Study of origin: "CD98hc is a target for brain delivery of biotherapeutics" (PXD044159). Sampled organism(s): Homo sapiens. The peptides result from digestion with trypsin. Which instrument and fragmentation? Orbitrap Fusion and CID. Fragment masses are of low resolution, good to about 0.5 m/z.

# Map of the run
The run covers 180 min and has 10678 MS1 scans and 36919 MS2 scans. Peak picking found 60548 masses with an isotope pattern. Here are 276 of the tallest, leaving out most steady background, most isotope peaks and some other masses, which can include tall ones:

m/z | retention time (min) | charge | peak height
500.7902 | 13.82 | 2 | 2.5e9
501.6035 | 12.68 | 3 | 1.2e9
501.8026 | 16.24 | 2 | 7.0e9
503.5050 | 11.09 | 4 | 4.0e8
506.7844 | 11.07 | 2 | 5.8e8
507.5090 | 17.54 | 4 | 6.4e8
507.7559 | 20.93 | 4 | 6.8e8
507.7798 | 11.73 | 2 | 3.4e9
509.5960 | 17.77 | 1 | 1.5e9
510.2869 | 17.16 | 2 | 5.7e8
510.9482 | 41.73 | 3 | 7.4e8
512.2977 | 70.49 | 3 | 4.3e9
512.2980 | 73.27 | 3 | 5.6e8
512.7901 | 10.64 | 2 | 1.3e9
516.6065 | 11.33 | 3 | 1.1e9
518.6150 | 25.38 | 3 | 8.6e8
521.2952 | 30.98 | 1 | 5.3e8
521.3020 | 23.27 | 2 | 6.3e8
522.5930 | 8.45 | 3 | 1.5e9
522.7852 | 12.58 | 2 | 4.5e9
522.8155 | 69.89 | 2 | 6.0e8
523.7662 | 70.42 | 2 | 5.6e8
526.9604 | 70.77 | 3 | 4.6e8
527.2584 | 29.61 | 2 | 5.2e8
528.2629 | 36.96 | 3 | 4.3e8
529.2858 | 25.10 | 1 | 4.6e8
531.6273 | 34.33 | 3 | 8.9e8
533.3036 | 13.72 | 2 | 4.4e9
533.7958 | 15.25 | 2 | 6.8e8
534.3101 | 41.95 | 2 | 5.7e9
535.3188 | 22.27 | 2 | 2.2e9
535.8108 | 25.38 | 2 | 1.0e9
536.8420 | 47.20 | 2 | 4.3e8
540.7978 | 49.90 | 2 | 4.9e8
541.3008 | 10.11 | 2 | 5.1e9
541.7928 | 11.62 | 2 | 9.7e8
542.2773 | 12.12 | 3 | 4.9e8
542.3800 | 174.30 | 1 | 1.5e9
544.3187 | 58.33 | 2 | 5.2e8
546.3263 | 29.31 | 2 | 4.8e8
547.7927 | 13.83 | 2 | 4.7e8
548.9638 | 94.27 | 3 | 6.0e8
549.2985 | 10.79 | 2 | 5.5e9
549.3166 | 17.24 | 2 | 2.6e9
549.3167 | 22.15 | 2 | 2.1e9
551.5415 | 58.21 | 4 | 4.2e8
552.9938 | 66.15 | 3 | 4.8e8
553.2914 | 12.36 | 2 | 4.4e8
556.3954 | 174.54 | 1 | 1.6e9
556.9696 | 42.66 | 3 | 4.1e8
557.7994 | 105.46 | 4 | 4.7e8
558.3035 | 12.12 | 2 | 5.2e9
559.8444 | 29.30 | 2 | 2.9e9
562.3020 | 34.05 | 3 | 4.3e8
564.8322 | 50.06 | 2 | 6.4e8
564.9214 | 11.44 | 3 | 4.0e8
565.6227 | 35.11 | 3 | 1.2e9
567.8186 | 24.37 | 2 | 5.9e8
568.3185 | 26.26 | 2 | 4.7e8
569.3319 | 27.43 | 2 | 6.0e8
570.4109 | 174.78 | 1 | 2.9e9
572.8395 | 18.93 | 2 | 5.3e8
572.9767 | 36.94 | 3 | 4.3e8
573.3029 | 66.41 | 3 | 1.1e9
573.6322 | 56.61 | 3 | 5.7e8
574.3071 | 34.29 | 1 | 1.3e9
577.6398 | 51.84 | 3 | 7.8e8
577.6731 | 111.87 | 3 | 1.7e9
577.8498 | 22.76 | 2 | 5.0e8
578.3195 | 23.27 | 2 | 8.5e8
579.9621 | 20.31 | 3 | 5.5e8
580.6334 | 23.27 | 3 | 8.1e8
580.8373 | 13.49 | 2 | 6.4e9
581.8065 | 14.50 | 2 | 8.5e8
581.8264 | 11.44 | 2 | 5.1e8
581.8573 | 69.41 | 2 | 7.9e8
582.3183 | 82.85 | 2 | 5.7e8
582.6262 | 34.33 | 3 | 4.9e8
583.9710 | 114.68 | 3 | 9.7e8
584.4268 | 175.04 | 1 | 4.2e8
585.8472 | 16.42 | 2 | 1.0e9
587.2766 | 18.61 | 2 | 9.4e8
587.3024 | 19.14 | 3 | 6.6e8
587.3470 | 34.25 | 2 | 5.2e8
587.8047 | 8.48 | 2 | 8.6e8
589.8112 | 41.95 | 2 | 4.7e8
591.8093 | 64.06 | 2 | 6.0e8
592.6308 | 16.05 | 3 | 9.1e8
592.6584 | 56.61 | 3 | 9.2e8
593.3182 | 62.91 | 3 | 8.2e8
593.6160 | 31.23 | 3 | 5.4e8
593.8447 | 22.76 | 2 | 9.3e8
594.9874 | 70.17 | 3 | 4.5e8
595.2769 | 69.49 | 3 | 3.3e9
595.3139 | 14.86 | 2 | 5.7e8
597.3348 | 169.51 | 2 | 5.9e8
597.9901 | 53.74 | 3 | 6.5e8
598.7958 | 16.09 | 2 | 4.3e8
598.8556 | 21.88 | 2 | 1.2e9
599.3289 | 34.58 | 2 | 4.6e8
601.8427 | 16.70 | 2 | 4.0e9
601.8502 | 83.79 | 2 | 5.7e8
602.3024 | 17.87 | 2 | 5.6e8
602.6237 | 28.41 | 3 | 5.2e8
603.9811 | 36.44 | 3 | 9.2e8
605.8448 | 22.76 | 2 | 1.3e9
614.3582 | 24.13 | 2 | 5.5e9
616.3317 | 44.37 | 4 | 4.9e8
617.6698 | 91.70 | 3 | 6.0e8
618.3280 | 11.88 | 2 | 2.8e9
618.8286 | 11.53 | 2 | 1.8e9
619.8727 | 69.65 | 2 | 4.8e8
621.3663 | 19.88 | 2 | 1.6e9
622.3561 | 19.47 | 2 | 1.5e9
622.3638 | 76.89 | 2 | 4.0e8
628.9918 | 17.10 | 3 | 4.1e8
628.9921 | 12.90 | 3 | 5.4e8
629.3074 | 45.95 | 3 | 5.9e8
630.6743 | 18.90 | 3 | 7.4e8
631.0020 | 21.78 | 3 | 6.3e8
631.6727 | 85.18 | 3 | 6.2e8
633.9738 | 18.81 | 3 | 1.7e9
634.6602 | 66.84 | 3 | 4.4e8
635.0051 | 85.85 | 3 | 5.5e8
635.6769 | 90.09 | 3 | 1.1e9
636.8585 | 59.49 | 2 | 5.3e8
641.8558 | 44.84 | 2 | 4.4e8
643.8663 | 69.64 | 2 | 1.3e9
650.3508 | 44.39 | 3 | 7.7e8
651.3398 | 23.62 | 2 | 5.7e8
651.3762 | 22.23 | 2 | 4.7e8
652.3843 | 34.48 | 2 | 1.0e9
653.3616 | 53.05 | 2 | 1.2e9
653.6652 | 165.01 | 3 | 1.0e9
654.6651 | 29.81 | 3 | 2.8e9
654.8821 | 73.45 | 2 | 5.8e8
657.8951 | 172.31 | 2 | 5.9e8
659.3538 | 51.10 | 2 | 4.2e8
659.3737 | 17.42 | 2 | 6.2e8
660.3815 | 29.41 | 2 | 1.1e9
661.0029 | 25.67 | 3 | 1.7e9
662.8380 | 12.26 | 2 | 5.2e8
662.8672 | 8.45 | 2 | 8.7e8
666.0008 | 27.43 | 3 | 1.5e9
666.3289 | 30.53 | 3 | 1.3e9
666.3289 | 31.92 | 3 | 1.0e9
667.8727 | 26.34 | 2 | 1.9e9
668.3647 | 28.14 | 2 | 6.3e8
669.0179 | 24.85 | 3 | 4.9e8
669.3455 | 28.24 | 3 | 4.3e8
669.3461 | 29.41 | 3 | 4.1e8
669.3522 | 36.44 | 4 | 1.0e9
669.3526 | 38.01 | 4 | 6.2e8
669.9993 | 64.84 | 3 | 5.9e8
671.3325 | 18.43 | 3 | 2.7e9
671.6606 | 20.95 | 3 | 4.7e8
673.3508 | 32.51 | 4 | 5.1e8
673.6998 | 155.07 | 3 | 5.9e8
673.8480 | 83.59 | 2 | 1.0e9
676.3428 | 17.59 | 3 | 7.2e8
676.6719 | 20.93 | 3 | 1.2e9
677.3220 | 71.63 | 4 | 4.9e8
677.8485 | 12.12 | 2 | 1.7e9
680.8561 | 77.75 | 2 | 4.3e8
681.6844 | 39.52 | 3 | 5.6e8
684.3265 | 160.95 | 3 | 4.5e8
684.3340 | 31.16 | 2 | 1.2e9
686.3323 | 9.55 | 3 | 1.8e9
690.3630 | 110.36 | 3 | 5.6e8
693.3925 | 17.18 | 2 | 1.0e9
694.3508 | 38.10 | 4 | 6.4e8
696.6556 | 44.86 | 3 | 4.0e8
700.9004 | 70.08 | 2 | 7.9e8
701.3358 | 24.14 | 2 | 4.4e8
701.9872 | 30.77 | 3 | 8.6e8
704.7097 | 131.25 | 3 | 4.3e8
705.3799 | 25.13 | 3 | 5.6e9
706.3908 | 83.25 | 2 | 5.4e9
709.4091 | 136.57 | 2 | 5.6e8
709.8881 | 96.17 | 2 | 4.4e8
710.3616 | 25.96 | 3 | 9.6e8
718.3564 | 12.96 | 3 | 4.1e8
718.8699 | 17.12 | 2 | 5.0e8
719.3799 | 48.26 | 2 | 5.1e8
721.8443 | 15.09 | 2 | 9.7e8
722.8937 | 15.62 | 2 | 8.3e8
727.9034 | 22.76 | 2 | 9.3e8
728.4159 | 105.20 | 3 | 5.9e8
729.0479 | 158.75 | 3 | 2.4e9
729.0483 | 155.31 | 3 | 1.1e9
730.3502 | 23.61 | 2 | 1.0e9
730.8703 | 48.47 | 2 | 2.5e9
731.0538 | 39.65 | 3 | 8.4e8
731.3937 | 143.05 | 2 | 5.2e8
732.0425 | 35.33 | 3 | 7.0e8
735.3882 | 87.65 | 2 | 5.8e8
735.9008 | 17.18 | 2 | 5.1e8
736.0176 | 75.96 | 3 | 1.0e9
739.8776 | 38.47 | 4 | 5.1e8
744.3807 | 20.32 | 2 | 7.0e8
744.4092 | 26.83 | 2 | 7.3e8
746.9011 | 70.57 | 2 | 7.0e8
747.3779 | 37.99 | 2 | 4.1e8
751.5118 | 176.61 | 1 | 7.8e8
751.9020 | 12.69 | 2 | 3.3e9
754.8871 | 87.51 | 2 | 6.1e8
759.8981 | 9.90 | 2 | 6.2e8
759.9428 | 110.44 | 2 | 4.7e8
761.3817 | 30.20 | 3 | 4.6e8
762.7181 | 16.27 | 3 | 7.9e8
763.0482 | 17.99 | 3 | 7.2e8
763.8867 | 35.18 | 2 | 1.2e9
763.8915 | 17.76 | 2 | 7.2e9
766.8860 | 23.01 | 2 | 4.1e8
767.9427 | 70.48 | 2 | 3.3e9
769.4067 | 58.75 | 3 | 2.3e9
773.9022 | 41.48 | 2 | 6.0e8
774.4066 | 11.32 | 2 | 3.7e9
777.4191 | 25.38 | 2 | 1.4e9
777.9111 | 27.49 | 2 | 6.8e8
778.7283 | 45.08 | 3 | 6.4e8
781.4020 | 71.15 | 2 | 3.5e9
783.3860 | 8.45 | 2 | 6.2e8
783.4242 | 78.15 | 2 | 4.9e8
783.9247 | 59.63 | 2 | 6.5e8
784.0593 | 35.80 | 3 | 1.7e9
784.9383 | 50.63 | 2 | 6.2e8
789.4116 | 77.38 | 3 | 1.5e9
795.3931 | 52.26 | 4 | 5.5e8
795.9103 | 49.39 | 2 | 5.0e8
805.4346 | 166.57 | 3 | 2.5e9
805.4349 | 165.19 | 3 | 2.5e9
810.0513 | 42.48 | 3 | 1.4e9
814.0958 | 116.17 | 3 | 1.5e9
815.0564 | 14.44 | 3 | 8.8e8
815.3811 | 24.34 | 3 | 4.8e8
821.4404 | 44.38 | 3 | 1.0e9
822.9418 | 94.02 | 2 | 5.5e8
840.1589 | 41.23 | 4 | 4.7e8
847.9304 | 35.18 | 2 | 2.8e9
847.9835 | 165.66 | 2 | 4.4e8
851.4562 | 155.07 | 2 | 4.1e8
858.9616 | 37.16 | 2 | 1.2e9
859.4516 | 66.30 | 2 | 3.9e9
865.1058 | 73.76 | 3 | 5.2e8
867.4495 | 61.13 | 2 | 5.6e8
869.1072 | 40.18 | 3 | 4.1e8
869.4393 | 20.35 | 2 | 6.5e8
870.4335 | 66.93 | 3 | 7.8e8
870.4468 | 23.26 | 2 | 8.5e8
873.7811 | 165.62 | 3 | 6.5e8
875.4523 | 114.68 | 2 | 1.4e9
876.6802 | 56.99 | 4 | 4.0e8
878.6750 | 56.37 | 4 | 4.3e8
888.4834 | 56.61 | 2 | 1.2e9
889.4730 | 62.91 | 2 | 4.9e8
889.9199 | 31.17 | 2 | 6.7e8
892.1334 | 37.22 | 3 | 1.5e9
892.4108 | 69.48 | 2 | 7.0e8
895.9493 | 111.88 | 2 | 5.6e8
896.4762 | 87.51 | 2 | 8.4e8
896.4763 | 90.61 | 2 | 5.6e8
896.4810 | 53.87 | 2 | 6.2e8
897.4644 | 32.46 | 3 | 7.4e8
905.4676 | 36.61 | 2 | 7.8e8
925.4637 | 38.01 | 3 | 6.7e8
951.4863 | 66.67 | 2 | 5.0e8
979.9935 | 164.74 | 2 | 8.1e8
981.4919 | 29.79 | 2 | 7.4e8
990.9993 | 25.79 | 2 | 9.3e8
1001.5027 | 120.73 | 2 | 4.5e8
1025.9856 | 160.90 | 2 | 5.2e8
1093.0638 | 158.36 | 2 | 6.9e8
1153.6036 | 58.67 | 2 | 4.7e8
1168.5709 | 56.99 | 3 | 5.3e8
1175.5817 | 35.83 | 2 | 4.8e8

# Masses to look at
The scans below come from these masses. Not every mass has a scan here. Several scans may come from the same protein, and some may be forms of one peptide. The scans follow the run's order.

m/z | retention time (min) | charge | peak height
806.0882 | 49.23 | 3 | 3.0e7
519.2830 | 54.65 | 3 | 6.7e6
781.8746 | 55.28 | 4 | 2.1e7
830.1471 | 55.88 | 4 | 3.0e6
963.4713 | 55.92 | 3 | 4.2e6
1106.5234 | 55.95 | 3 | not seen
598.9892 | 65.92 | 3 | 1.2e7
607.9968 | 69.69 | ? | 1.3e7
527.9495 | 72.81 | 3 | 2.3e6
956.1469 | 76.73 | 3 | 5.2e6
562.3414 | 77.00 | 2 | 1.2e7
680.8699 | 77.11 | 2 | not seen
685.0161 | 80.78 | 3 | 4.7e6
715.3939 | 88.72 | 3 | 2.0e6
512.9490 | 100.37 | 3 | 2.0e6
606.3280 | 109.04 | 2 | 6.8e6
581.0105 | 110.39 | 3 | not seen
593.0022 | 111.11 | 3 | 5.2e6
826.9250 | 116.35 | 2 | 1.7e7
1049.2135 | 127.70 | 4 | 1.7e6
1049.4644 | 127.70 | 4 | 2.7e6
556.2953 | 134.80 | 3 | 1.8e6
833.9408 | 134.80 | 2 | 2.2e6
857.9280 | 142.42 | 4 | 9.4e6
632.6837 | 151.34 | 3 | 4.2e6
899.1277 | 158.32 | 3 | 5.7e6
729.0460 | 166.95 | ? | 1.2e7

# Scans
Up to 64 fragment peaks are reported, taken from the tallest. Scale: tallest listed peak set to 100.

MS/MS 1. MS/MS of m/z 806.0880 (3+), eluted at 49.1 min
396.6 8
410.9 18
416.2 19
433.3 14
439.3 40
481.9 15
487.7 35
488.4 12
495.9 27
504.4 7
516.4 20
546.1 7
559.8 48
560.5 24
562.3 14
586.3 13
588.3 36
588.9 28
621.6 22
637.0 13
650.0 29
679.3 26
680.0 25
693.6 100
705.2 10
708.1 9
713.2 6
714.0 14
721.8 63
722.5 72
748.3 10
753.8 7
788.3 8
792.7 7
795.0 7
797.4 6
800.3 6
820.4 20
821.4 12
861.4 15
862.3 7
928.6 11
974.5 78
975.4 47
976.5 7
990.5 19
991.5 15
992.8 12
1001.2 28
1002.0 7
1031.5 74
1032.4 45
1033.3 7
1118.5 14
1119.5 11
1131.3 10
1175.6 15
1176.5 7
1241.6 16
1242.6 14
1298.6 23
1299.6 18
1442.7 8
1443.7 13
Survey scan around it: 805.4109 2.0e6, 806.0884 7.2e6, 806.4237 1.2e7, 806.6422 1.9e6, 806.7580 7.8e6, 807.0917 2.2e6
Ion assignments: 433.3 y2+ +GK(tmt), 562.3 y3+ +E, 748.3 y5+ +GE, 861.4 y6+ +P(ox), 974.5 y7+ +P(ox), 487.7 y7++, 1031.5 y8+ +G, 516.4 y8++, 1241.6 y10+ +PI, 621.6 y10++, 1298.6 y11+ +G, 650.0 y11++, 714.0 y12++ +Q, 1001.2 y18++, 416.2 b2+ +(tmt)-GE, 586.3 b4+ +P(ox)G, 820.4 b6+ +PH, 410.9 b6++, 439.3 b7++ +G, 990.5 b8+ +I, 495.9 b8++, 1118.5 b9+ +Q, 559.8 b9++, 1175.6 b10+ +G, 588.3 b10++, 637.0 b11++ +P, 693.6 b12++ +I, 1442.7 b13+ +G, 721.8 b13++, 992.8 b18++ or y18-NH3++, 800.3 precursor-H2O+++, 821.4 b6+ iso1, 862.3 y6+ iso1, 975.4 y7+ iso1, 991.5 b8+ iso1, 1032.4 y8+ iso1, 1119.5 b9+ iso1, 1176.5 b10+ iso1, 1242.6 y10+ iso1, 1299.6 y11+ iso1
Peptide candidates: {"(tmt)-GEP(ox)GPHGIQGPIGP(ox)P(ox)GEEGK(tmt)": 0.70, "other": 0.30}

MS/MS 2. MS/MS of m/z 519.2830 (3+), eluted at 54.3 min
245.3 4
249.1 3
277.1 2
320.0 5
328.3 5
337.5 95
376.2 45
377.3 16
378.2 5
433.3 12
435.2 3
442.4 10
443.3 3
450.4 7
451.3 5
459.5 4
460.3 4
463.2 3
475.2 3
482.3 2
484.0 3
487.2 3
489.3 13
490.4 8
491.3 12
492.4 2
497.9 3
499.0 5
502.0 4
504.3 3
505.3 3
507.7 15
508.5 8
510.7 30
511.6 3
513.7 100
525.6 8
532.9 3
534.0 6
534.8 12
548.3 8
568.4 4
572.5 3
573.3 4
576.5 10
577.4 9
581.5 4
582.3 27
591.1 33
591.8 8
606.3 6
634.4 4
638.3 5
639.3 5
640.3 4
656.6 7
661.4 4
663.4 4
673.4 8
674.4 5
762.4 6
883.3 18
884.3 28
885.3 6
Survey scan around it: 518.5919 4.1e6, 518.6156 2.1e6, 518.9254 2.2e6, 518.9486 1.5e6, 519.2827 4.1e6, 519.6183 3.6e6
Ion assignments: 376.2 y1+ +K(tmt), 489.3 y2+ +I, 576.5 y3+ +S, 673.4 y4+ +P, 337.5 y4++, 883.3 b8+, 442.4 b8++, 591.1 b11++ +PSI, 433.3 b8-H2O++, 377.3 y1+ iso1
Peptide candidates: {"LMDHVGTEPSIK(tmt)": 0.98}

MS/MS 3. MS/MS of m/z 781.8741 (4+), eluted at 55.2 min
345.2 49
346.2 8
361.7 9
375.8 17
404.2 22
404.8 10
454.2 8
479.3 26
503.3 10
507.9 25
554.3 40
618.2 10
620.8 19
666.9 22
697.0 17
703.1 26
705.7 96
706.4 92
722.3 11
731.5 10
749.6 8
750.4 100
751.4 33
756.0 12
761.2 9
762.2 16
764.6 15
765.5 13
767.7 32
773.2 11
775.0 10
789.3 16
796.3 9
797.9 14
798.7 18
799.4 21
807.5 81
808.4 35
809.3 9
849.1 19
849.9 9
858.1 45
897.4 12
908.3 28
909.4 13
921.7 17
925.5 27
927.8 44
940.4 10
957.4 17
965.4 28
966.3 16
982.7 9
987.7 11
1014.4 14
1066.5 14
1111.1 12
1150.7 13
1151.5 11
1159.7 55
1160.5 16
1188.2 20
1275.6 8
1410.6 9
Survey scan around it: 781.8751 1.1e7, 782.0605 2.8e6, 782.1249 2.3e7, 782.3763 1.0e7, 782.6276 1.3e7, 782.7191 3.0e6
Ion assignments: 345.2 y3+ +P(ox)GR, 503.3 y5+ +GT, 618.2 y6+ +D, 789.3 y8+ +GN, 957.4 y10+ +PA, 1014.4 y11+ +G, 507.9 y11++, 620.8 y13++ +PE, 1410.6 y15+ +P(ox)G, 705.7 y15++, 798.7 y17++ +GE, 925.5 y20++ +GPV, 1111.1 y24++, 1159.7 y25++ +P, 554.3 b4+, 750.4 b6+ +PV, 807.5 b7+ +G, 1275.6 b12+, 858.1 b17++, 940.4 y10-NH3+, 479.3 b3-H2O+ or y10++, 982.7 y21++ or b20-H2O++, 1188.2 y26++ or b25-H2O++, 751.4 b6+ iso1, 808.4 b7+ iso1
Peptide candidates: {"(tmt)-GPP(ox)GPVGPP(ox)GSNGPVGEP(ox)GPEGPAGNDGTP(ox)GR": 0.35, "other": 0.65}

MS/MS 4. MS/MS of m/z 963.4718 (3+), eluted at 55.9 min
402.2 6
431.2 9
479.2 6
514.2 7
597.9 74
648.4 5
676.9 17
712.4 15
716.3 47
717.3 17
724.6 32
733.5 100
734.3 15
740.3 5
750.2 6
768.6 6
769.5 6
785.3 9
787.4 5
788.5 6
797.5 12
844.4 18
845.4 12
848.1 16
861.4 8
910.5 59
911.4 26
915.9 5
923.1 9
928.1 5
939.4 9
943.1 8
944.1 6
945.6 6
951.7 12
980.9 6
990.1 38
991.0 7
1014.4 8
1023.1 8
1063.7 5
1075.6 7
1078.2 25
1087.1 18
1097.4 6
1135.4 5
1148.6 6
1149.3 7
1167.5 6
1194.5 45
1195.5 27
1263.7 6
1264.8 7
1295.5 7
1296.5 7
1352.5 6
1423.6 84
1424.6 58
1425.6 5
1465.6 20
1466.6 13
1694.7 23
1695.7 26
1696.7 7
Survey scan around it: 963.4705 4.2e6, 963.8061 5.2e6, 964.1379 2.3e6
Ion assignments: 431.2 y4+, 716.3 y7+ +P(ox)GD, 787.4 y8+ +A, 844.4 y9+ +G, 1097.4 y12+ +GPV, 1194.5 y13+ +P, 597.9 y13++, 676.9 y15++ +GT, 1465.6 y16+ +P(ox), 733.5 y16++, 861.4 y19++ +QGA, 990.1 y22++ +P(ox)GS, 402.2 b2+ +(tmt)-GD, 740.3 b6+, 910.5 b8+ +GL, 1167.5 b11+ +P(ox)GS, 1423.6 b14+ +QGA, 1694.7 b17+ +P(ox)GT, 848.1 b17++, 1023.1 b21++, 1087.1 b23++ +GA, 980.9 y22-H2O++, 915.9 b19-H2O++, 1078.2 b23-H2O++, 712.4 b14++ or a6+, 797.5 y18++ or b16++, 717.3 y7+ iso1, 845.4 y9+ iso1, 911.4 b8+ iso1, 1195.5 y13+ iso1, 1424.6 b14+ iso1, 1466.6 y16+ iso1, 1695.7 b17+ iso1
Peptide candidates: {"(tmt)-GDP(ox)GPAGLP(ox)GSQGAP(ox)GTPGPVGAP(ox)GDAGQR": 0.70, "(tmt)-GDPGP(ox)AGLP(ox)GSQGAP(ox)GTPGPVGAP(ox)GDAGQR": 0.05, "other": 0.25}

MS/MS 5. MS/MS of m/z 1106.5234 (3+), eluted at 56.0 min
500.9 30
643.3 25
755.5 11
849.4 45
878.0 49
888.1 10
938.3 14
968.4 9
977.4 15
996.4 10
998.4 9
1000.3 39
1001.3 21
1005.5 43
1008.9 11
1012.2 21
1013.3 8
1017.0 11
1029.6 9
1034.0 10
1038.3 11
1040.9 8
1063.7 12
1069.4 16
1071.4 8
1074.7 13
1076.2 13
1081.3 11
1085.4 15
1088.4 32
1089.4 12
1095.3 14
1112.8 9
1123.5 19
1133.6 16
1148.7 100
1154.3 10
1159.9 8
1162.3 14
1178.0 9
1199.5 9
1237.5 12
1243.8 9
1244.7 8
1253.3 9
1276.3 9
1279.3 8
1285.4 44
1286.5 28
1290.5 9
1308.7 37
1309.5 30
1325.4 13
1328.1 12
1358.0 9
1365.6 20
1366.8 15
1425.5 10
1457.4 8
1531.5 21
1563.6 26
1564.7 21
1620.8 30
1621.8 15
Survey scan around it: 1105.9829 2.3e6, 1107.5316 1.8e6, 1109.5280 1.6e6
Ion assignments: 1000.3 y10+, 500.9 y10++, 1285.4 y13+ +P(ox)GD, 643.3 y13++, 849.4 y17++, 878.0 y18++ +G, 1005.5 y21++ +GPT, 1040.9 y22++ +A, 1069.4 y23++ +G, 1123.5 b9+, 1237.5 b11+ +GG, 1308.7 b12+ +A, 1365.6 b13+ +G, 1563.6 b15+ +PT, 1620.8 b16+ +G, 1017.0 b20++, 1159.9 b23++ +P(ox)GD, 1290.5 b12-H2O+, 977.4 y20++ or b8-H2O+, 1001.3 y10+ iso1, 1286.5 y13+ iso1, 1309.5 b12+ iso1, 1564.7 b15+ iso1, 1621.8 b16+ iso1
Peptide candidates: {"(tmt)-GPQGLQGQQGGAGPTGP(ox)P(ox)GEP(ox)GDP(ox)GPM(ox)GPIGSR": 0.20, "(tmt)-GPQGLQGQQGGAGPTGP(ox)P(ox)GEP(ox)GDP(ox)GP(ox)MGPIGSR": 0.10, "(tmt)-GPQGLQGQQGGAGPTGP(ox)P(ox)GEP(ox)GDP(ox)GPMGP(ox)IGSR": 0.05, "other": 0.65}

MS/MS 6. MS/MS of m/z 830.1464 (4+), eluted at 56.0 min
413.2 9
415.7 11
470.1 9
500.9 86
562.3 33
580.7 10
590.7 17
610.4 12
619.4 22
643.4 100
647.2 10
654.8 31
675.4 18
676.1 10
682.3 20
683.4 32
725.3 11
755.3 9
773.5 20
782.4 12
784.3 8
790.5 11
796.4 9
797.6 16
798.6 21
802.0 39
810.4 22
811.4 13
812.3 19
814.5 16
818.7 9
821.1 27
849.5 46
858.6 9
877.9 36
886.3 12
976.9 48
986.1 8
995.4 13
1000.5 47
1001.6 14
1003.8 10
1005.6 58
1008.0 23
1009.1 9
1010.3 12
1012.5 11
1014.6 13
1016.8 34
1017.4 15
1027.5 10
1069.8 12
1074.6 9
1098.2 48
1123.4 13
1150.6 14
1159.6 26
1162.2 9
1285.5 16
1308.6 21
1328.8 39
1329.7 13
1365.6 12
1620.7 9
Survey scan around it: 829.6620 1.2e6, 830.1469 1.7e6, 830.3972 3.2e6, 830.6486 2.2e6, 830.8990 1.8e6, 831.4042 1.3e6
Ion assignments: 415.7 y8++, 1000.5 y10+ +P(ox)G, 500.9 y10++, 1285.5 y13+ +P(ox)GD, 643.4 y13++, 849.5 y17++, 877.9 y18++ +G, 976.9 y20++ +PT, 1005.6 y21++ +G, 1069.8 y23++ +GA, 1098.2 y24++ +G, 1162.2 y25++ +Q, 682.3 b5+, 810.4 b6+ +Q, 995.4 b8+ +GQ, 1123.4 b9+ +Q, 562.3 b9++, 1308.6 b12+ +GGA, 654.8 b12++, 1365.6 b13+ +G, 683.4 b13++, 1620.7 b16+ +PTG, 1016.8 b20++, 1159.6 b23++ +P(ox)GD, 812.3 y8-H2O+, 802.0 b16-H2O++, 858.6 b17-H2O++, 1008.0 b20-H2O++, 1150.6 b23-H2O++, 782.4 a6+ or b15++, 811.4 b6+ iso1, 1001.6 y10+ iso1
Peptide candidates: {"(tmt)-GPQGLQGQQGGAGPTGP(ox)P(ox)GEP(ox)GDP(ox)GPM(ox)GPIGSR": 0.20, "(tmt)-GPQGLQGQQGGAGPTGP(ox)P(ox)GEP(ox)GDP(ox)GP(ox)MGPIGSR": 0.05, "(tmt)-GPQGLQGQQGGAGPTGP(ox)P(ox)GEP(ox)GDP(ox)GPMGP(ox)IGSR": 0.05, "other": 0.70}

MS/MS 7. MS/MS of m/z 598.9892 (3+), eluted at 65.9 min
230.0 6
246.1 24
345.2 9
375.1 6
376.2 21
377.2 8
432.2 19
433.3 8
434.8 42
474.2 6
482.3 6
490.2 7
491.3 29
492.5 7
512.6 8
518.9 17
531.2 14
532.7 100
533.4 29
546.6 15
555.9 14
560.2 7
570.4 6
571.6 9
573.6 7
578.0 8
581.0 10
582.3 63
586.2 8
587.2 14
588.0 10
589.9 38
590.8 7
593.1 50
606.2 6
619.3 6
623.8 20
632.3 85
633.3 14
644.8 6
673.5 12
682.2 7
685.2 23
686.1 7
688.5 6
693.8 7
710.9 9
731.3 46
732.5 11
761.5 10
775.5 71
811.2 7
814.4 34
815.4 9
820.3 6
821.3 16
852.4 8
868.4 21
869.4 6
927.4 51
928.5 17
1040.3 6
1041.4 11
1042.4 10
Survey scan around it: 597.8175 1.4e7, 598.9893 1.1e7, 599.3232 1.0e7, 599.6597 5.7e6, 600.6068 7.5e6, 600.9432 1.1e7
Ion assignments: 246.1 y2+ +AR, 375.1 y3+ +E, 432.2 y4+ +G, 531.2 y5+ +V, 632.3 y6+ +T, 731.3 y7+ +V, 868.4 y8+ +H, 434.8 y8++, 491.3 y9++ +I, 555.9 y10++ +E, 685.2 b5+, 814.4 b6+ +E, 927.4 b7+ +I, 532.7 b8++ +H, 582.3 b9++ +V, 710.9 b12++ +TVG, 775.5 b13++ +E, 623.8 b10-H2O++, 673.5 b11-H2O++, 593.1 precursor-H2O+++, 433.3 y4+ iso1, 633.3 y6+ iso1, 686.1 b5+ iso1, 815.4 b6+ iso1, 869.4 y8+ iso1, 928.5 b7+ iso1
Peptide candidates: {"(tmt)-APTADEIHVTVGEAR": 0.99}

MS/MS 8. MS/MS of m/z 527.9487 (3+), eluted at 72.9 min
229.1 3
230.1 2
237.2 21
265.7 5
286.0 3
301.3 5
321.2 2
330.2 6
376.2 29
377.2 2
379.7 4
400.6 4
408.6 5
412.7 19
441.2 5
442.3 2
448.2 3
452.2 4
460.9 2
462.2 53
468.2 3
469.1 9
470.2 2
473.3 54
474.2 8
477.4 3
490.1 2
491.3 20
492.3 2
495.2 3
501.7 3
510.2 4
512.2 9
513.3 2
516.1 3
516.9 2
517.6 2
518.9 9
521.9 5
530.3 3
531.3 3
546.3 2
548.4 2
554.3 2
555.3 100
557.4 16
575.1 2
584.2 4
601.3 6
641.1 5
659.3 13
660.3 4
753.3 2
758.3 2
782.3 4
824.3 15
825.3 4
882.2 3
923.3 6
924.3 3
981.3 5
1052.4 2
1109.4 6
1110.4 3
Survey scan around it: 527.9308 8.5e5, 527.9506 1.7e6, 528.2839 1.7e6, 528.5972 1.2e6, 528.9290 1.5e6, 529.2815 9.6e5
Ion assignments: 376.2 y1+ +K(tmt), 473.3 y2+ +P, 237.2 y2++, 659.3 y4+ +GE, 330.2 y4++, 923.3 b5+, 462.2 b5++, 1109.4 b7+ +GE, 555.3 b7++, 377.2 y1+ iso1, 474.2 y2+ iso1, 660.3 y4+ iso1, 924.3 b5+ iso1
Peptide candidates: {"(tmt)-LEQYC(cam)GEPK(tmt)": 0.90}

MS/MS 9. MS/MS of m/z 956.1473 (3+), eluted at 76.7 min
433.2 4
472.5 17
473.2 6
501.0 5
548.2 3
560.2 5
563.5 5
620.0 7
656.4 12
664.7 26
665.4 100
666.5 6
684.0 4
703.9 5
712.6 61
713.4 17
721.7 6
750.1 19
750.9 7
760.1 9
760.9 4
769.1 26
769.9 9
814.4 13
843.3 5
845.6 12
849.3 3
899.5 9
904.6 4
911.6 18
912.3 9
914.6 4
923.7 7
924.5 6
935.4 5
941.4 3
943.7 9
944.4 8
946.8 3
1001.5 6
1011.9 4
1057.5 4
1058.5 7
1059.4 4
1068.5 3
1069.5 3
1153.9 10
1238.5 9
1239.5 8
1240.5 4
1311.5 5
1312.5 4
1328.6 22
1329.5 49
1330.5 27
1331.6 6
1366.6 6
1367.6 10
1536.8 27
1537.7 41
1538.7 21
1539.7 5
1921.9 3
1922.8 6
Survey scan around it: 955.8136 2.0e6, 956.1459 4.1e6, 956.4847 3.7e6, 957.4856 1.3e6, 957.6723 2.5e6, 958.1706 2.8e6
Ion assignments: none made
Peptide candidates: not identified

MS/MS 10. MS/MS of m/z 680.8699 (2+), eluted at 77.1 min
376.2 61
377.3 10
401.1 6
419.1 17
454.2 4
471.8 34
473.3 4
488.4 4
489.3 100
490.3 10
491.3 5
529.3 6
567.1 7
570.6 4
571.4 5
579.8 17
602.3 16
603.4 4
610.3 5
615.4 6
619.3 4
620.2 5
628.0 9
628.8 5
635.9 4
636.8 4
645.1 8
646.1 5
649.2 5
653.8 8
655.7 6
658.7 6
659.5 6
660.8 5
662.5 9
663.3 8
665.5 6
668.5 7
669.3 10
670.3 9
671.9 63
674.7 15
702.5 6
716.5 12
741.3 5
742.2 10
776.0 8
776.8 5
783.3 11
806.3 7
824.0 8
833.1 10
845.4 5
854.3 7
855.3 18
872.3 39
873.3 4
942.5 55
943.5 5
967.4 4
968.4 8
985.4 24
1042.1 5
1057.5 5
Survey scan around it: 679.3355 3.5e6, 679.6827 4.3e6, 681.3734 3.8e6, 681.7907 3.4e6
Ion assignments: 376.2 y1+ +K(tmt), 489.3 y2+ +I, 602.3 y3+ +I, 716.5 y4+ +N, 845.4 y5+ +E, 942.5 y6+ +P, 471.8 y6++, 1057.5 y7+ +D, 529.3 y7++, 579.8 y8++ +T, 419.1 b4+, 645.1 b6+ +PE, 872.3 b8+ +NI, 985.4 b9+ +I, 401.1 b4-H2O+, 741.3 b7-H2O+, 742.2 b7-NH3+, 854.3 b8-H2O+, 855.3 b8-NH3+, 967.4 b9-H2O+, 968.4 b9-NH3+, 671.9 precursor-H2O++, 377.3 y1+ iso1, 490.3 y2+ iso1, 603.4 y3+ iso1, 646.1 b6+ iso1, 873.3 b8+ iso1, 943.5 y6+ iso1
Peptide candidates: {"MATDPENIIK(tmt)": 0.99}

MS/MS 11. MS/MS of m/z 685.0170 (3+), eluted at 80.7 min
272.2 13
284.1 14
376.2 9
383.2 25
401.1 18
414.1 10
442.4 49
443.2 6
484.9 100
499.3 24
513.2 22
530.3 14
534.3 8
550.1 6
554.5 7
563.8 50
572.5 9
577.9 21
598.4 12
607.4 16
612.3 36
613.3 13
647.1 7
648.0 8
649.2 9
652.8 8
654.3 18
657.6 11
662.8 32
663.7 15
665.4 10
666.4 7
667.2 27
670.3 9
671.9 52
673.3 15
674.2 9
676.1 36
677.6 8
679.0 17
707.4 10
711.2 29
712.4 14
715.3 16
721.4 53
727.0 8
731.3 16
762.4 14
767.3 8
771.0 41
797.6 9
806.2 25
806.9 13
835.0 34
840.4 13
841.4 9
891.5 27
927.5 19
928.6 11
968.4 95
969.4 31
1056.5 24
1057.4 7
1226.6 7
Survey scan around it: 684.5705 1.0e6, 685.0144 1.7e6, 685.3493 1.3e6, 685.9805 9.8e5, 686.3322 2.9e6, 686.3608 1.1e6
Ion assignments: 272.2 y2+ +PR, 442.4 y4+ +GI, 513.2 y5+ +A, 612.3 y6+ +V, 840.4 y8+ +EV, 927.5 y9+ +S, 1056.5 y10+ +E, 1226.6 y12+ +GI, 530.3 b3+ +(tmt)-GQD, 667.2 b4+ +H, 414.1 b5++ +C(cam), 499.3 b7++ +GI, 563.8 b8++ +E, 607.4 b9++ +S, 671.9 b10++ +E, 721.4 b11++ +V, 771.0 b12++ +V, 806.2 b13++ +A, 835.0 b14++ +G, 891.5 b15++ +I, 649.2 b4-H2O+, 598.4 b9-H2O++, 662.8 b10-H2O++, 679.0 precursor-H2O+++, 443.2 y4+ iso1, 613.3 y6+ iso1, 928.6 y9+ iso1, 1057.4 y10+ iso1
Peptide candidates: {"(tmt)-GQDHC(cam)GIESEVVAGIPR": 0.99}

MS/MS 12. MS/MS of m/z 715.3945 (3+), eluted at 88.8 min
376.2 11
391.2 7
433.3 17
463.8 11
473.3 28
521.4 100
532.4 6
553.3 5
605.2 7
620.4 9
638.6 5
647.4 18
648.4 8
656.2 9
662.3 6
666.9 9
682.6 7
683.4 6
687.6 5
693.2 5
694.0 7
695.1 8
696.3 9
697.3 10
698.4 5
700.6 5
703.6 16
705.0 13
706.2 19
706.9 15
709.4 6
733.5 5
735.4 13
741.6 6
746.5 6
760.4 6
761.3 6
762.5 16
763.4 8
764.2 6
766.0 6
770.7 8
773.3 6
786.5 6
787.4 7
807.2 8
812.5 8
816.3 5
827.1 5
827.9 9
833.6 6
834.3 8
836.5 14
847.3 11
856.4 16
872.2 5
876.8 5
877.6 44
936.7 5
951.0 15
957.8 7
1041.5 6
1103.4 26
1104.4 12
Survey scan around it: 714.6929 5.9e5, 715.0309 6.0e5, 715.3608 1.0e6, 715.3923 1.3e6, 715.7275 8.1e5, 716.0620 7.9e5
Ion assignments: 376.2 y1+ +K(tmt), 473.3 y2+ +P, 620.4 y3+ +F, 735.4 y4+ +D, 666.9 y10++, 697.3 b4+, 812.5 b5+ +D, 656.2 b10++, 696.3 b11-H2O++, 827.9 b13-NH3++ or b13-H2O++, 836.5 b13++ or y13-H2O++, 698.4 b4+ iso1
Peptide candidates: {"K(tmt)PIEDPANDTVDFPK(tmt)": 0.85, "other": 0.15}

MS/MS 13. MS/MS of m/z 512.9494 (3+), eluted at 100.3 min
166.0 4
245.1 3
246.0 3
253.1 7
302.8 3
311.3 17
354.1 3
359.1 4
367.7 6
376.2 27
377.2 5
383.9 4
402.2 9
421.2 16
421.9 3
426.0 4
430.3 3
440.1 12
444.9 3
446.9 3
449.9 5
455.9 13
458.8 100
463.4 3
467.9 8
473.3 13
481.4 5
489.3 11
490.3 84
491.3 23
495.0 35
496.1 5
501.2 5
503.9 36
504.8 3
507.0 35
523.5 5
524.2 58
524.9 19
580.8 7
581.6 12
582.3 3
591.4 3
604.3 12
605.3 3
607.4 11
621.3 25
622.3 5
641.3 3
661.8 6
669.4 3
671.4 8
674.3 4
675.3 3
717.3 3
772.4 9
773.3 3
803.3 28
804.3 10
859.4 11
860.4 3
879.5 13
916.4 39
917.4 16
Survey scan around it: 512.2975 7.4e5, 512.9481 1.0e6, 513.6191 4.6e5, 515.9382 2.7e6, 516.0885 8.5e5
Ion assignments: 376.2 y1+ +K(tmt), 367.7 y4++ +END, 467.9 y6++ +EA, 580.8 y8++ +LL, 490.3 b2+ +(tmt)-M(ox)L, 803.3 b5+ +LEA, 402.2 b5++, 581.6 b8++ +END, 524.2 y7++ or b7++, 507.0 precursor-H2O+++, 804.3 b5+ iso1
Peptide candidates: {"(tmt)-M(ox)LLEAENDK(tmt)": 0.90}

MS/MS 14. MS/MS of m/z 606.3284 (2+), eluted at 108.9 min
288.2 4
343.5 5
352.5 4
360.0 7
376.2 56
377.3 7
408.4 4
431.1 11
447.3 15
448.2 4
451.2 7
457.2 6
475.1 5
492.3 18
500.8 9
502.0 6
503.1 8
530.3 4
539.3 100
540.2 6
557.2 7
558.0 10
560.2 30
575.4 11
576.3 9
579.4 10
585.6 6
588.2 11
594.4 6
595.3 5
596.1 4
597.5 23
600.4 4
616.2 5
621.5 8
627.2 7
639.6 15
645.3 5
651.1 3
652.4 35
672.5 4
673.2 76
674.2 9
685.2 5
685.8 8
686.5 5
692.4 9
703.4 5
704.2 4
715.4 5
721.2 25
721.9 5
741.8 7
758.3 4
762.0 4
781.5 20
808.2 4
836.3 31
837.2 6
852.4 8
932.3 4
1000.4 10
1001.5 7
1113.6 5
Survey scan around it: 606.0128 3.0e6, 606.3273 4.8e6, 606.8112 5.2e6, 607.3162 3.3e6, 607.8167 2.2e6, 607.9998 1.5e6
Ion assignments: 376.2 y1+ +K(tmt), 539.3 y2+ +Y, 652.4 y3+ +I, 781.5 y4+ +E, 852.4 y5+ +A, 492.3 y6++ +M, 360.0 b3+ +DIM, 431.1 b4+ +A, 560.2 b5+ +E, 673.2 b6+ +I, 836.3 b7+ +Y, 597.5 precursor-H2O++, 377.3 y1+ iso1, 540.2 y2+ iso1, 674.2 b6+ iso1, 837.2 b7+ iso1
Peptide candidates: {"DIMAEIYK(tmt)": 0.99}

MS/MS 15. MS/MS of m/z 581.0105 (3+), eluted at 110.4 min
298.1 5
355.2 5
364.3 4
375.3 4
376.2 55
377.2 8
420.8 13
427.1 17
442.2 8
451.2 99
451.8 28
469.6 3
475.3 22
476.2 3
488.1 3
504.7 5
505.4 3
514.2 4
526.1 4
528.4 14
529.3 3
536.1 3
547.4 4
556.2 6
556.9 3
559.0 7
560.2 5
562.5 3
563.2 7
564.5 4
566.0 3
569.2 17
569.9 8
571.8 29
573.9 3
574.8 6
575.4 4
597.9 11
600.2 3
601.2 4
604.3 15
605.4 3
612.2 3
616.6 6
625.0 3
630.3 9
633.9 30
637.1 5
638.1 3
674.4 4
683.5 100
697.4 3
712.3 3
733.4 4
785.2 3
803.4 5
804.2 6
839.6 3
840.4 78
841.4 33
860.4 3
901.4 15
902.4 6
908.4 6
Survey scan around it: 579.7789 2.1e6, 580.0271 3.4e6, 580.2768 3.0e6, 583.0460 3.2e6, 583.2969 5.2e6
Ion assignments: 376.2 y1+ +K(tmt), 475.3 y2+ +V, 604.3 y3+ +E, 733.4 y4+ +E, 901.4 y6+ +PA, 451.2 y6++, 630.3 b4+, 840.4 b6+ +PI, 420.8 b6++, 569.2 b9++ +PAE, 683.5 b11++ +EV, 442.2 y6-H2O++, 597.9 y9-H2O++, 377.2 y1+ iso1, 476.2 y2+ iso1, 605.4 y3+ iso1, 841.4 b6+ iso1, 902.4 y6+ iso1
Peptide candidates: {"(tmt)-DIATPIPAEEVK(tmt)": 0.99}

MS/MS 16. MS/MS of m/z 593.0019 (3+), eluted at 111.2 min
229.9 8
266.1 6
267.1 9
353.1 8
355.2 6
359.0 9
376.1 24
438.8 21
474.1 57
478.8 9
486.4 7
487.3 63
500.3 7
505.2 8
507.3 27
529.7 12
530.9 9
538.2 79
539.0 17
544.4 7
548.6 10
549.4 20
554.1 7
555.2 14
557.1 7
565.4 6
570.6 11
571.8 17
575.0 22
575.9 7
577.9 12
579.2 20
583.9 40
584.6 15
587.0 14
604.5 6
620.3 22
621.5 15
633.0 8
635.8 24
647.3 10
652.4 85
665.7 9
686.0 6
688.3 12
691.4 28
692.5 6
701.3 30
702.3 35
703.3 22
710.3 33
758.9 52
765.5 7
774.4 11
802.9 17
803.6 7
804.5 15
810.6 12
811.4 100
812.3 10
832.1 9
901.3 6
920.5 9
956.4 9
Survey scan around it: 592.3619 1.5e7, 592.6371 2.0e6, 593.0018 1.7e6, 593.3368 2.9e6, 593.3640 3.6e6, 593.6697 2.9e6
Ion assignments: 376.1 y1+ +K(tmt), 507.3 y2+ +M, 620.3 y3+ +L, 691.4 y4+ +A, 804.5 y5+ +I, 538.2 y7++ +RD, 652.4 y9++ +LD, 710.3 y10++ +N(deam), 474.1 b2+ +(tmt)-EN(deam), 702.3 b4+ +LD, 487.3 b6++ +RD, 579.2 b8++ +IA, 635.8 b9++ +L, 701.3 b10++ +M
Peptide candidates: {"(tmt)-EN(deam)LDRDIALMK(tmt)": 0.99}

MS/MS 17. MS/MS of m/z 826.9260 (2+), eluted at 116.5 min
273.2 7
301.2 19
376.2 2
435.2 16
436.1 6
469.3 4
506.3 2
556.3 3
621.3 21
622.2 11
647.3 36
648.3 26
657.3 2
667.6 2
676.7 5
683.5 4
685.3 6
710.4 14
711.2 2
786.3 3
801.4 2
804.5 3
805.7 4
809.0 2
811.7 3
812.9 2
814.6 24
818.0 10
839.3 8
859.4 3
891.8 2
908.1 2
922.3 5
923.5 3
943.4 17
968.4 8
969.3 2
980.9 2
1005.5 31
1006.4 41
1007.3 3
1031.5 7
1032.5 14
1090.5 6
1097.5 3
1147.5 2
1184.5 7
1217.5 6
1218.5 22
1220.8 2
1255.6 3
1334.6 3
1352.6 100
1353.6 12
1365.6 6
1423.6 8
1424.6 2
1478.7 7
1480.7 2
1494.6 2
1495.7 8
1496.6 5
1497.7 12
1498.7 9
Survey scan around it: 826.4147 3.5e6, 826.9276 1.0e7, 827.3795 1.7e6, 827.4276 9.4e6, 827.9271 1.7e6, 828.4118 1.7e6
Ion assignments: 435.2 y3+ +FLR, 710.4 y5+ +FQ, 839.3 y6+ +E, 968.4 y7+ +E, 1097.5 y8+ +E, 1184.5 y9+ +S, 1255.6 y10+ +A, 1352.6 y11+ +P, 301.2 b1+ +(tmt)-A, 469.3 b3+ +PA, 556.3 b4+ +S, 685.3 b5+ +E, 814.6 b6+ +E, 943.4 b7+ +E, 1090.5 b8+ +F, 1218.5 b9+ +Q, 1365.6 b10+ +F, 1478.7 b11+ +L, 1334.6 y11-H2O+, 273.2 a1+, 657.3 a5+, 786.3 a6+, 818.0 precursor-H2O++, 436.1 y3+ iso1, 711.2 y5+ iso1, 969.3 y7+ iso1, 1353.6 y11+ iso1
Peptide candidates: {"(tmt)-APASEEEFQFLR": 0.99}

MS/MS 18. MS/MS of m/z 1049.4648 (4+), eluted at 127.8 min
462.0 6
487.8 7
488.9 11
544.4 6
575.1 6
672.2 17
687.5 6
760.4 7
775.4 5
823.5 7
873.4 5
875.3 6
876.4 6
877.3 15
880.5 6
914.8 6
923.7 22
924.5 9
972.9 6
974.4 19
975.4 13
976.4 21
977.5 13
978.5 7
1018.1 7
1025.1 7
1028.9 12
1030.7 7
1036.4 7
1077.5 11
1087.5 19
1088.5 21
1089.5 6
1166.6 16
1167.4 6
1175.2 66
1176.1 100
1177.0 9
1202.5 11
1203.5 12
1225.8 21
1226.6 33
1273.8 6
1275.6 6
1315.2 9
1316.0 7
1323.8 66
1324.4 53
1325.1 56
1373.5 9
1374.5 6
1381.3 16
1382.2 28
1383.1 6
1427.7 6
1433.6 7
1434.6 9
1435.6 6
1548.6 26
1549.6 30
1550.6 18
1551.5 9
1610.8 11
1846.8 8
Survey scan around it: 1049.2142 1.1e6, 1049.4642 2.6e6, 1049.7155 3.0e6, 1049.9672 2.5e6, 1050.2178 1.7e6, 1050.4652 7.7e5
Ion assignments: 976.4 y10+, 488.9 y10++, 1077.5 y11+ +T, 1175.2 y22++, 1225.8 y23++ +T, 1323.8 y25++ +PV, 1381.3 y26++ +D, 1610.8 y30++, 760.4 b4+, 875.3 b5+ +D, 974.4 b6+ +V, 1087.5 b7+ +L, 1202.5 b8+ +D, 1433.6 b10+ +C(cam)A, 1548.6 b11+ +D, 923.7 b14++ +PVT, 1273.8 b20++, 1434.6 y14-H2O+, 975.4 b6+ iso1, 977.5 y10+ iso1
Peptide candidates: {"(tmt)-IEC(cam)QDVLDC(cam)ADPVTPPGEC(cam)C(cam)PVC(cam)SQTPGGGNTNFGR via the M+1 peak": 0.85, "other": 0.15}

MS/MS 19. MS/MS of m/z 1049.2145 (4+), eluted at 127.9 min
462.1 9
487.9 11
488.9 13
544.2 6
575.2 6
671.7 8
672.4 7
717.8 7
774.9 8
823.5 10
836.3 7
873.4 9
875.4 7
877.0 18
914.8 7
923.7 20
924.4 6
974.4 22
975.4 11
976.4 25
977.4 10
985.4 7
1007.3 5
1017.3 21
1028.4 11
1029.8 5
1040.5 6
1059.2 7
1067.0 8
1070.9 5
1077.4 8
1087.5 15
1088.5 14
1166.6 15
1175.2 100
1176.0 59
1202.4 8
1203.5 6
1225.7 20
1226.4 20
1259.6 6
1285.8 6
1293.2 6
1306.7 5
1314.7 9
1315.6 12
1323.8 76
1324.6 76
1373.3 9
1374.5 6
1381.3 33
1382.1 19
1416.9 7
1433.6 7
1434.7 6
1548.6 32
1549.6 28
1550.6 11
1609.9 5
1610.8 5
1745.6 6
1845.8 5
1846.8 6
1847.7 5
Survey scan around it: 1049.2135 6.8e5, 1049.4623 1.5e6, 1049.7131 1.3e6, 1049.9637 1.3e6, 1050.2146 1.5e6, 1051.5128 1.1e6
Ion assignments: 976.4 y10+, 488.9 y10++, 1077.4 y11+ +T, 1175.2 y22++, 1225.7 y23++ +T, 1323.8 y25++ +PV, 1381.3 y26++ +D, 1416.9 y27++ +A, 875.4 b5+, 974.4 b6+ +V, 487.9 b6++, 1087.5 b7+ +L, 1202.4 b8+ +D, 1433.6 b10+ +C(cam)A, 1548.6 b11+ +D, 774.9 b11++, 823.5 b12++ +P, 1845.8 b14+ +VT, 923.7 b14++, 1609.9 b26++, 1040.5 y19-H2O++, 1314.7 y25-H2O++, 975.4 b6+ iso1, 977.4 y10+ iso1, 1203.5 b8+ iso1, 1434.7 b10+ iso1, 1549.6 b11+ iso1, 1846.8 b14+ iso1
Peptide candidates: {"(tmt)-IEC(cam)QDVLDC(cam)ADPVTPPGEC(cam)C(cam)PVC(cam)SQTPGGGNTNFGR": 0.90}

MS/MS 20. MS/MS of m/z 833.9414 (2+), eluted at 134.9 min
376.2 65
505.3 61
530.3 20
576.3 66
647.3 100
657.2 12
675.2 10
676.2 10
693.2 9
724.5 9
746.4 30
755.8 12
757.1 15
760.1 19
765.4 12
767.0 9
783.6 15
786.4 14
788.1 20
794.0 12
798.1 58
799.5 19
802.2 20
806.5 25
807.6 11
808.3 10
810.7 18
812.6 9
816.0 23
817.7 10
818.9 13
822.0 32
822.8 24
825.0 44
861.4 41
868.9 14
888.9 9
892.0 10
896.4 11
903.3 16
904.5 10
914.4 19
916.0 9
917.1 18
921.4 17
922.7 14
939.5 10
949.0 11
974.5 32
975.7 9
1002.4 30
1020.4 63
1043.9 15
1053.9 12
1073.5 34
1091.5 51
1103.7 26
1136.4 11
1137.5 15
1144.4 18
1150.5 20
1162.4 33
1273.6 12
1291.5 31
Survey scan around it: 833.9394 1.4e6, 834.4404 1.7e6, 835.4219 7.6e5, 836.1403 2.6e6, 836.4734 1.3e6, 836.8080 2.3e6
Ion assignments: 376.2 y1+ +K(tmt), 505.3 y2+ +E, 576.3 y3+ +A, 647.3 y4+ +A, 746.4 y5+ +V, 861.4 y6+ +D, 974.5 y7+ +L, 1103.7 y8+ +E, 693.2 b6+, 806.5 b7+ +L, 921.4 b8+ +D, 1020.4 b9+ +V, 1091.5 b10+ +A, 1162.4 b11+ +A, 1291.5 b12+ +E, 675.2 b6-H2O+, 903.3 b8-H2O+, 1002.4 b9-H2O+, 1073.5 b10-H2O+, 1144.4 b11-H2O+, 1273.6 b12-H2O+, 825.0 precursor-H2O++, 807.6 b7+ iso1
Peptide candidates: {"SLDFTELDVAAEK(tmt)": 0.99}

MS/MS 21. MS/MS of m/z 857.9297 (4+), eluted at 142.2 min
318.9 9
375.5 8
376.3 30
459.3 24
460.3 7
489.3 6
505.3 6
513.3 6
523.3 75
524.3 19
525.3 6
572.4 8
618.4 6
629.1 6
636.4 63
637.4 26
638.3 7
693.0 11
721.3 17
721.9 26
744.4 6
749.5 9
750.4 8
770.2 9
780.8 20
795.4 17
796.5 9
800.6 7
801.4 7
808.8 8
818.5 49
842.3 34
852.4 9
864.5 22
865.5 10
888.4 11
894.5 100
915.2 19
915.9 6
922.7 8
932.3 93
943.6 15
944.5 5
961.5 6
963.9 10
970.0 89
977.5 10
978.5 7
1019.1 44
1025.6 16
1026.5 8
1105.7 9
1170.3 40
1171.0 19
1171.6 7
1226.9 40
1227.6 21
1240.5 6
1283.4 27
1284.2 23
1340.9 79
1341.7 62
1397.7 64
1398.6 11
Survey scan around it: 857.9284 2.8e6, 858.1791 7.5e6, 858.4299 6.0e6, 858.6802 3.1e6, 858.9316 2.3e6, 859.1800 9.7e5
Ion assignments: 376.3 y1+ +K(tmt), 523.3 y2+ +M(ox), 636.4 y3+ +I, 318.9 y3++, 749.5 y4+ +I, 375.5 y4++, 864.5 y5+ +D, 977.5 y6+ +L, 489.3 y6++, 1240.5 y20++, 513.3 b3+ +(tmt)-GPE, 795.4 b6+ +GPQ, 852.4 b7+ +G, 629.1 b11++, 693.0 b12++ +Q, 721.3 b13++ +G, 770.2 b14++ +P, 1025.6 b19++, 1105.7 b20++ +C(cam), 1170.3 b21++ +E, 1226.9 b22++ +I, 1283.4 b23++ +L, 1340.9 b24++ +D, 505.3 y2-H2O+, 618.4 y3-H2O+, 894.5 b17-H2O++, 524.3 y2+ iso1, 637.4 y3+ iso1, 796.5 b6+ iso1, 865.5 y5+ iso1, 978.5 y6+ iso1
Peptide candidates: {"(tmt)-GPEGPQGPP(ox)GHQGPP(ox)GPDEC(cam)EILDIIM(ox)K(tmt)": 0.50, "(tmt)-GPEGPQGPP(ox)GHQGPPGP(ox)DEC(cam)EILDIIM(ox)K(tmt)": 0.15, "other": 0.35}

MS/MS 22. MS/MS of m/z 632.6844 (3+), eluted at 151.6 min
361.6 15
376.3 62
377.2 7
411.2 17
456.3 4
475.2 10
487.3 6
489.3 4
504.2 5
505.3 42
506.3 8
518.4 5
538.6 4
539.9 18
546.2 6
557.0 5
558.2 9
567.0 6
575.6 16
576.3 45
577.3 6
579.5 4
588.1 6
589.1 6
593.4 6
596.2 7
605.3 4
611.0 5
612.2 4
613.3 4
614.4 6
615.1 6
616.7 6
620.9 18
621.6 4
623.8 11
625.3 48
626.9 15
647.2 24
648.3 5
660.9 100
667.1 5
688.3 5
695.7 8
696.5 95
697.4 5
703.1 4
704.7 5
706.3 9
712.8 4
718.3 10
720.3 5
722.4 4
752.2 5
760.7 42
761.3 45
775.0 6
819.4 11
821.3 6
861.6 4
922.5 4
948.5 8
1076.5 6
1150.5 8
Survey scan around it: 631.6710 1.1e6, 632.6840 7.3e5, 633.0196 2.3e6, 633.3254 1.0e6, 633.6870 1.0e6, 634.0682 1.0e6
Against scan 20, this peptide measures about 229.16 Da heavier. The peaks in common include scan 20's y1+, y2+, y3+, y4+ and y6+. Shifted by that mass: that scan's b6+ to 922.5, b8+ to 1150.5.
Ion assignments: 376.3 y1+ +K(tmt), 505.3 y2+ +E, 576.3 y3+ +A, 647.2 y4+ +A, 861.6 y6+ +DV, 922.5 b6+, 518.4 b7++ +L, 1150.5 b8+ +D, 575.6 b8++, 625.3 b9++ +V, 660.9 b10++ +A, 696.5 b11++ +A, 761.3 b12++ +E, 558.2 y3-H2O+, 626.9 precursor-H2O+++, 377.2 y1+ iso1, 506.3 y2+ iso1, 577.3 y3+ iso1, 648.3 y4+ iso1
Peptide candidates: {"(tmt)-SLDFTELDVAAEK(tmt)": 0.98}

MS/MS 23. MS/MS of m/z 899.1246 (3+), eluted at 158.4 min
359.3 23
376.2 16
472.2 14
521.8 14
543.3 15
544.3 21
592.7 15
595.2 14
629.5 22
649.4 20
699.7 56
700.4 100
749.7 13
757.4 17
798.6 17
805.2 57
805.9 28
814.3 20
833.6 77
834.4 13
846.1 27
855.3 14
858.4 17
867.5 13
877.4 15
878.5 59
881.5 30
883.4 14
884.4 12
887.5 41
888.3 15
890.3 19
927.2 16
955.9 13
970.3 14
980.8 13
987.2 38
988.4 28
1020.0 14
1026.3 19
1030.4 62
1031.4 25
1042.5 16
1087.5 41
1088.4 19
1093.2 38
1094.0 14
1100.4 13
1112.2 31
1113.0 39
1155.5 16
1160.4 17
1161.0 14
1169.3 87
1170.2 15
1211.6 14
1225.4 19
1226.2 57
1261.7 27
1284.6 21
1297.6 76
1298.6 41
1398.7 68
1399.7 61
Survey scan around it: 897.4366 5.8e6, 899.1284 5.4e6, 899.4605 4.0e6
Ion assignments: 359.3 y3+ +LAR, 472.2 y4+ +L, 543.3 y5+ +A, 858.4 y8+ +EAD, 1398.7 y13+, 699.7 y13++, 805.2 y15++ +PL, 833.6 y16++ +G, 629.5 b4+, 700.4 b5+ +A, 757.4 b6+ +G, 814.3 b7+ +G, 1030.4 b9+ +SE, 1087.5 b10+ +G, 1297.6 b12+ +PL, 649.4 b12++, 798.6 b15++ +PNS, 1020.0 b19++, 1113.0 b21++ +DA, 1169.3 b22++ +L, 1284.6 y12-NH3+, 883.4 b8-H2O+, 846.1 b16-H2O++, 1031.4 b9+ iso1, 1088.4 b10+ iso1, 1298.6 b12+ iso1, 1399.7 y13+ iso1
Peptide candidates: {"(tmt)-AQEAAGGSEGPLPNSLEEADALLAR": 0.90}

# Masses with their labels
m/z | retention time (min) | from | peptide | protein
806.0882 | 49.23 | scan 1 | (tmt)-GEP(ox)GPHGIQGPIGP(ox)P(ox)GEEGK(tmt) (uncertain) | COL5A2, if the peptide is right
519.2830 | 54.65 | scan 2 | LMDHVGTEPSIK(tmt) | RPN2
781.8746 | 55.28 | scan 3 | (tmt)-GPP(ox)GPVGPP(ox)GSNGPVGEP(ox)GPEGPAGNDGTP(ox)GR (only a guess) | COL5A2, if the peptide is right
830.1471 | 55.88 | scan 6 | (tmt)-GPQGLQGQQGGAGPTGP(ox)P(ox)GEP(ox)GDP(ox)GPM(ox)GPIGSR (only a guess) | COL5A2, if the peptide is right
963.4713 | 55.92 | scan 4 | (tmt)-GDP(ox)GPAGLP(ox)GSQGAP(ox)GTPGPVGAP(ox)GDAGQR (uncertain) | COL5A2, if the peptide is right
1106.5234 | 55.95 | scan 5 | (tmt)-GPQGLQGQQGGAGPTGP(ox)P(ox)GEP(ox)GDP(ox)GPM(ox)GPIGSR (only a guess) | COL5A2, if the peptide is right
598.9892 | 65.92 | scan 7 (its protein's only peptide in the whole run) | (tmt)-APTADEIHVTVGEAR | PRKCG (rests on one peptide)
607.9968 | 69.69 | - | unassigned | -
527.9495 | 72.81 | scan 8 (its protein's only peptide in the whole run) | (tmt)-LEQYC(cam)GEPK(tmt) | TTC31 (rests on one peptide)
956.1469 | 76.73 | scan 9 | unassigned | -
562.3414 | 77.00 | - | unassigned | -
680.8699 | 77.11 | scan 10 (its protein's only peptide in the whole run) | MATDPENIIK(tmt) | SYP (rests on one peptide)
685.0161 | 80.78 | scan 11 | (tmt)-GQDHC(cam)GIESEVVAGIPR | CTSB
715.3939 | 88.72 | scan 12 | K(tmt)PIEDPANDTVDFPK(tmt) | CTNND1
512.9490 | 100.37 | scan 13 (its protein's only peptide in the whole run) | (tmt)-M(ox)LLEAENDK(tmt) | FRY (rests on one peptide)
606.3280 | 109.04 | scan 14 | DIMAEIYK(tmt) | CTSB
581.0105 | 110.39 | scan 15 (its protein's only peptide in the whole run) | (tmt)-DIATPIPAEEVK(tmt) | CADPS2 (rests on one peptide)
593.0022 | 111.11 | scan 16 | (tmt)-EN(deam)LDRDIALMK(tmt) | F2
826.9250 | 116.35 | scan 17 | (tmt)-APASEEEFQFLR | PML
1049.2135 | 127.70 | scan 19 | (tmt)-IEC(cam)QDVLDC(cam)ADPVTPPGEC(cam)C(cam)PVC(cam)SQTPGGGNTNFGR | COL5A2
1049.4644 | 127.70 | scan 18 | (tmt)-IEC(cam)QDVLDC(cam)ADPVTPPGEC(cam)C(cam)PVC(cam)SQTPGGGNTNFGR via the M+1 peak | COL5A2
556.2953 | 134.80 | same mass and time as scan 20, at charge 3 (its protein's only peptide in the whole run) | SLDFTELDVAAEK(tmt) | AGT (rests on one peptide)
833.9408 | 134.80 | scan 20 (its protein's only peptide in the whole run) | SLDFTELDVAAEK(tmt) | AGT (rests on one peptide)
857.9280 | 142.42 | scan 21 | (tmt)-GPEGPQGPP(ox)GHQGPP(ox)GPDEC(cam)EILDIIM(ox)K(tmt) (uncertain) | COL6A1, if the peptide is right
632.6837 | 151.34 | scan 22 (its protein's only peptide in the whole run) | (tmt)-SLDFTELDVAAEK(tmt) | AGT (rests on one peptide)
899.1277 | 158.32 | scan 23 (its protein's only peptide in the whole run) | (tmt)-AQEAAGGSEGPLPNSLEEADALLAR | SPTBN4 (rests on one peptide)
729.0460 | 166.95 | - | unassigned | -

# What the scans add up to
- Scans 11 and 14: 2 peptides of Cathepsin B (CTSB, P07858). These scans cover residues 238-245 and 315-331 of its 339 residues.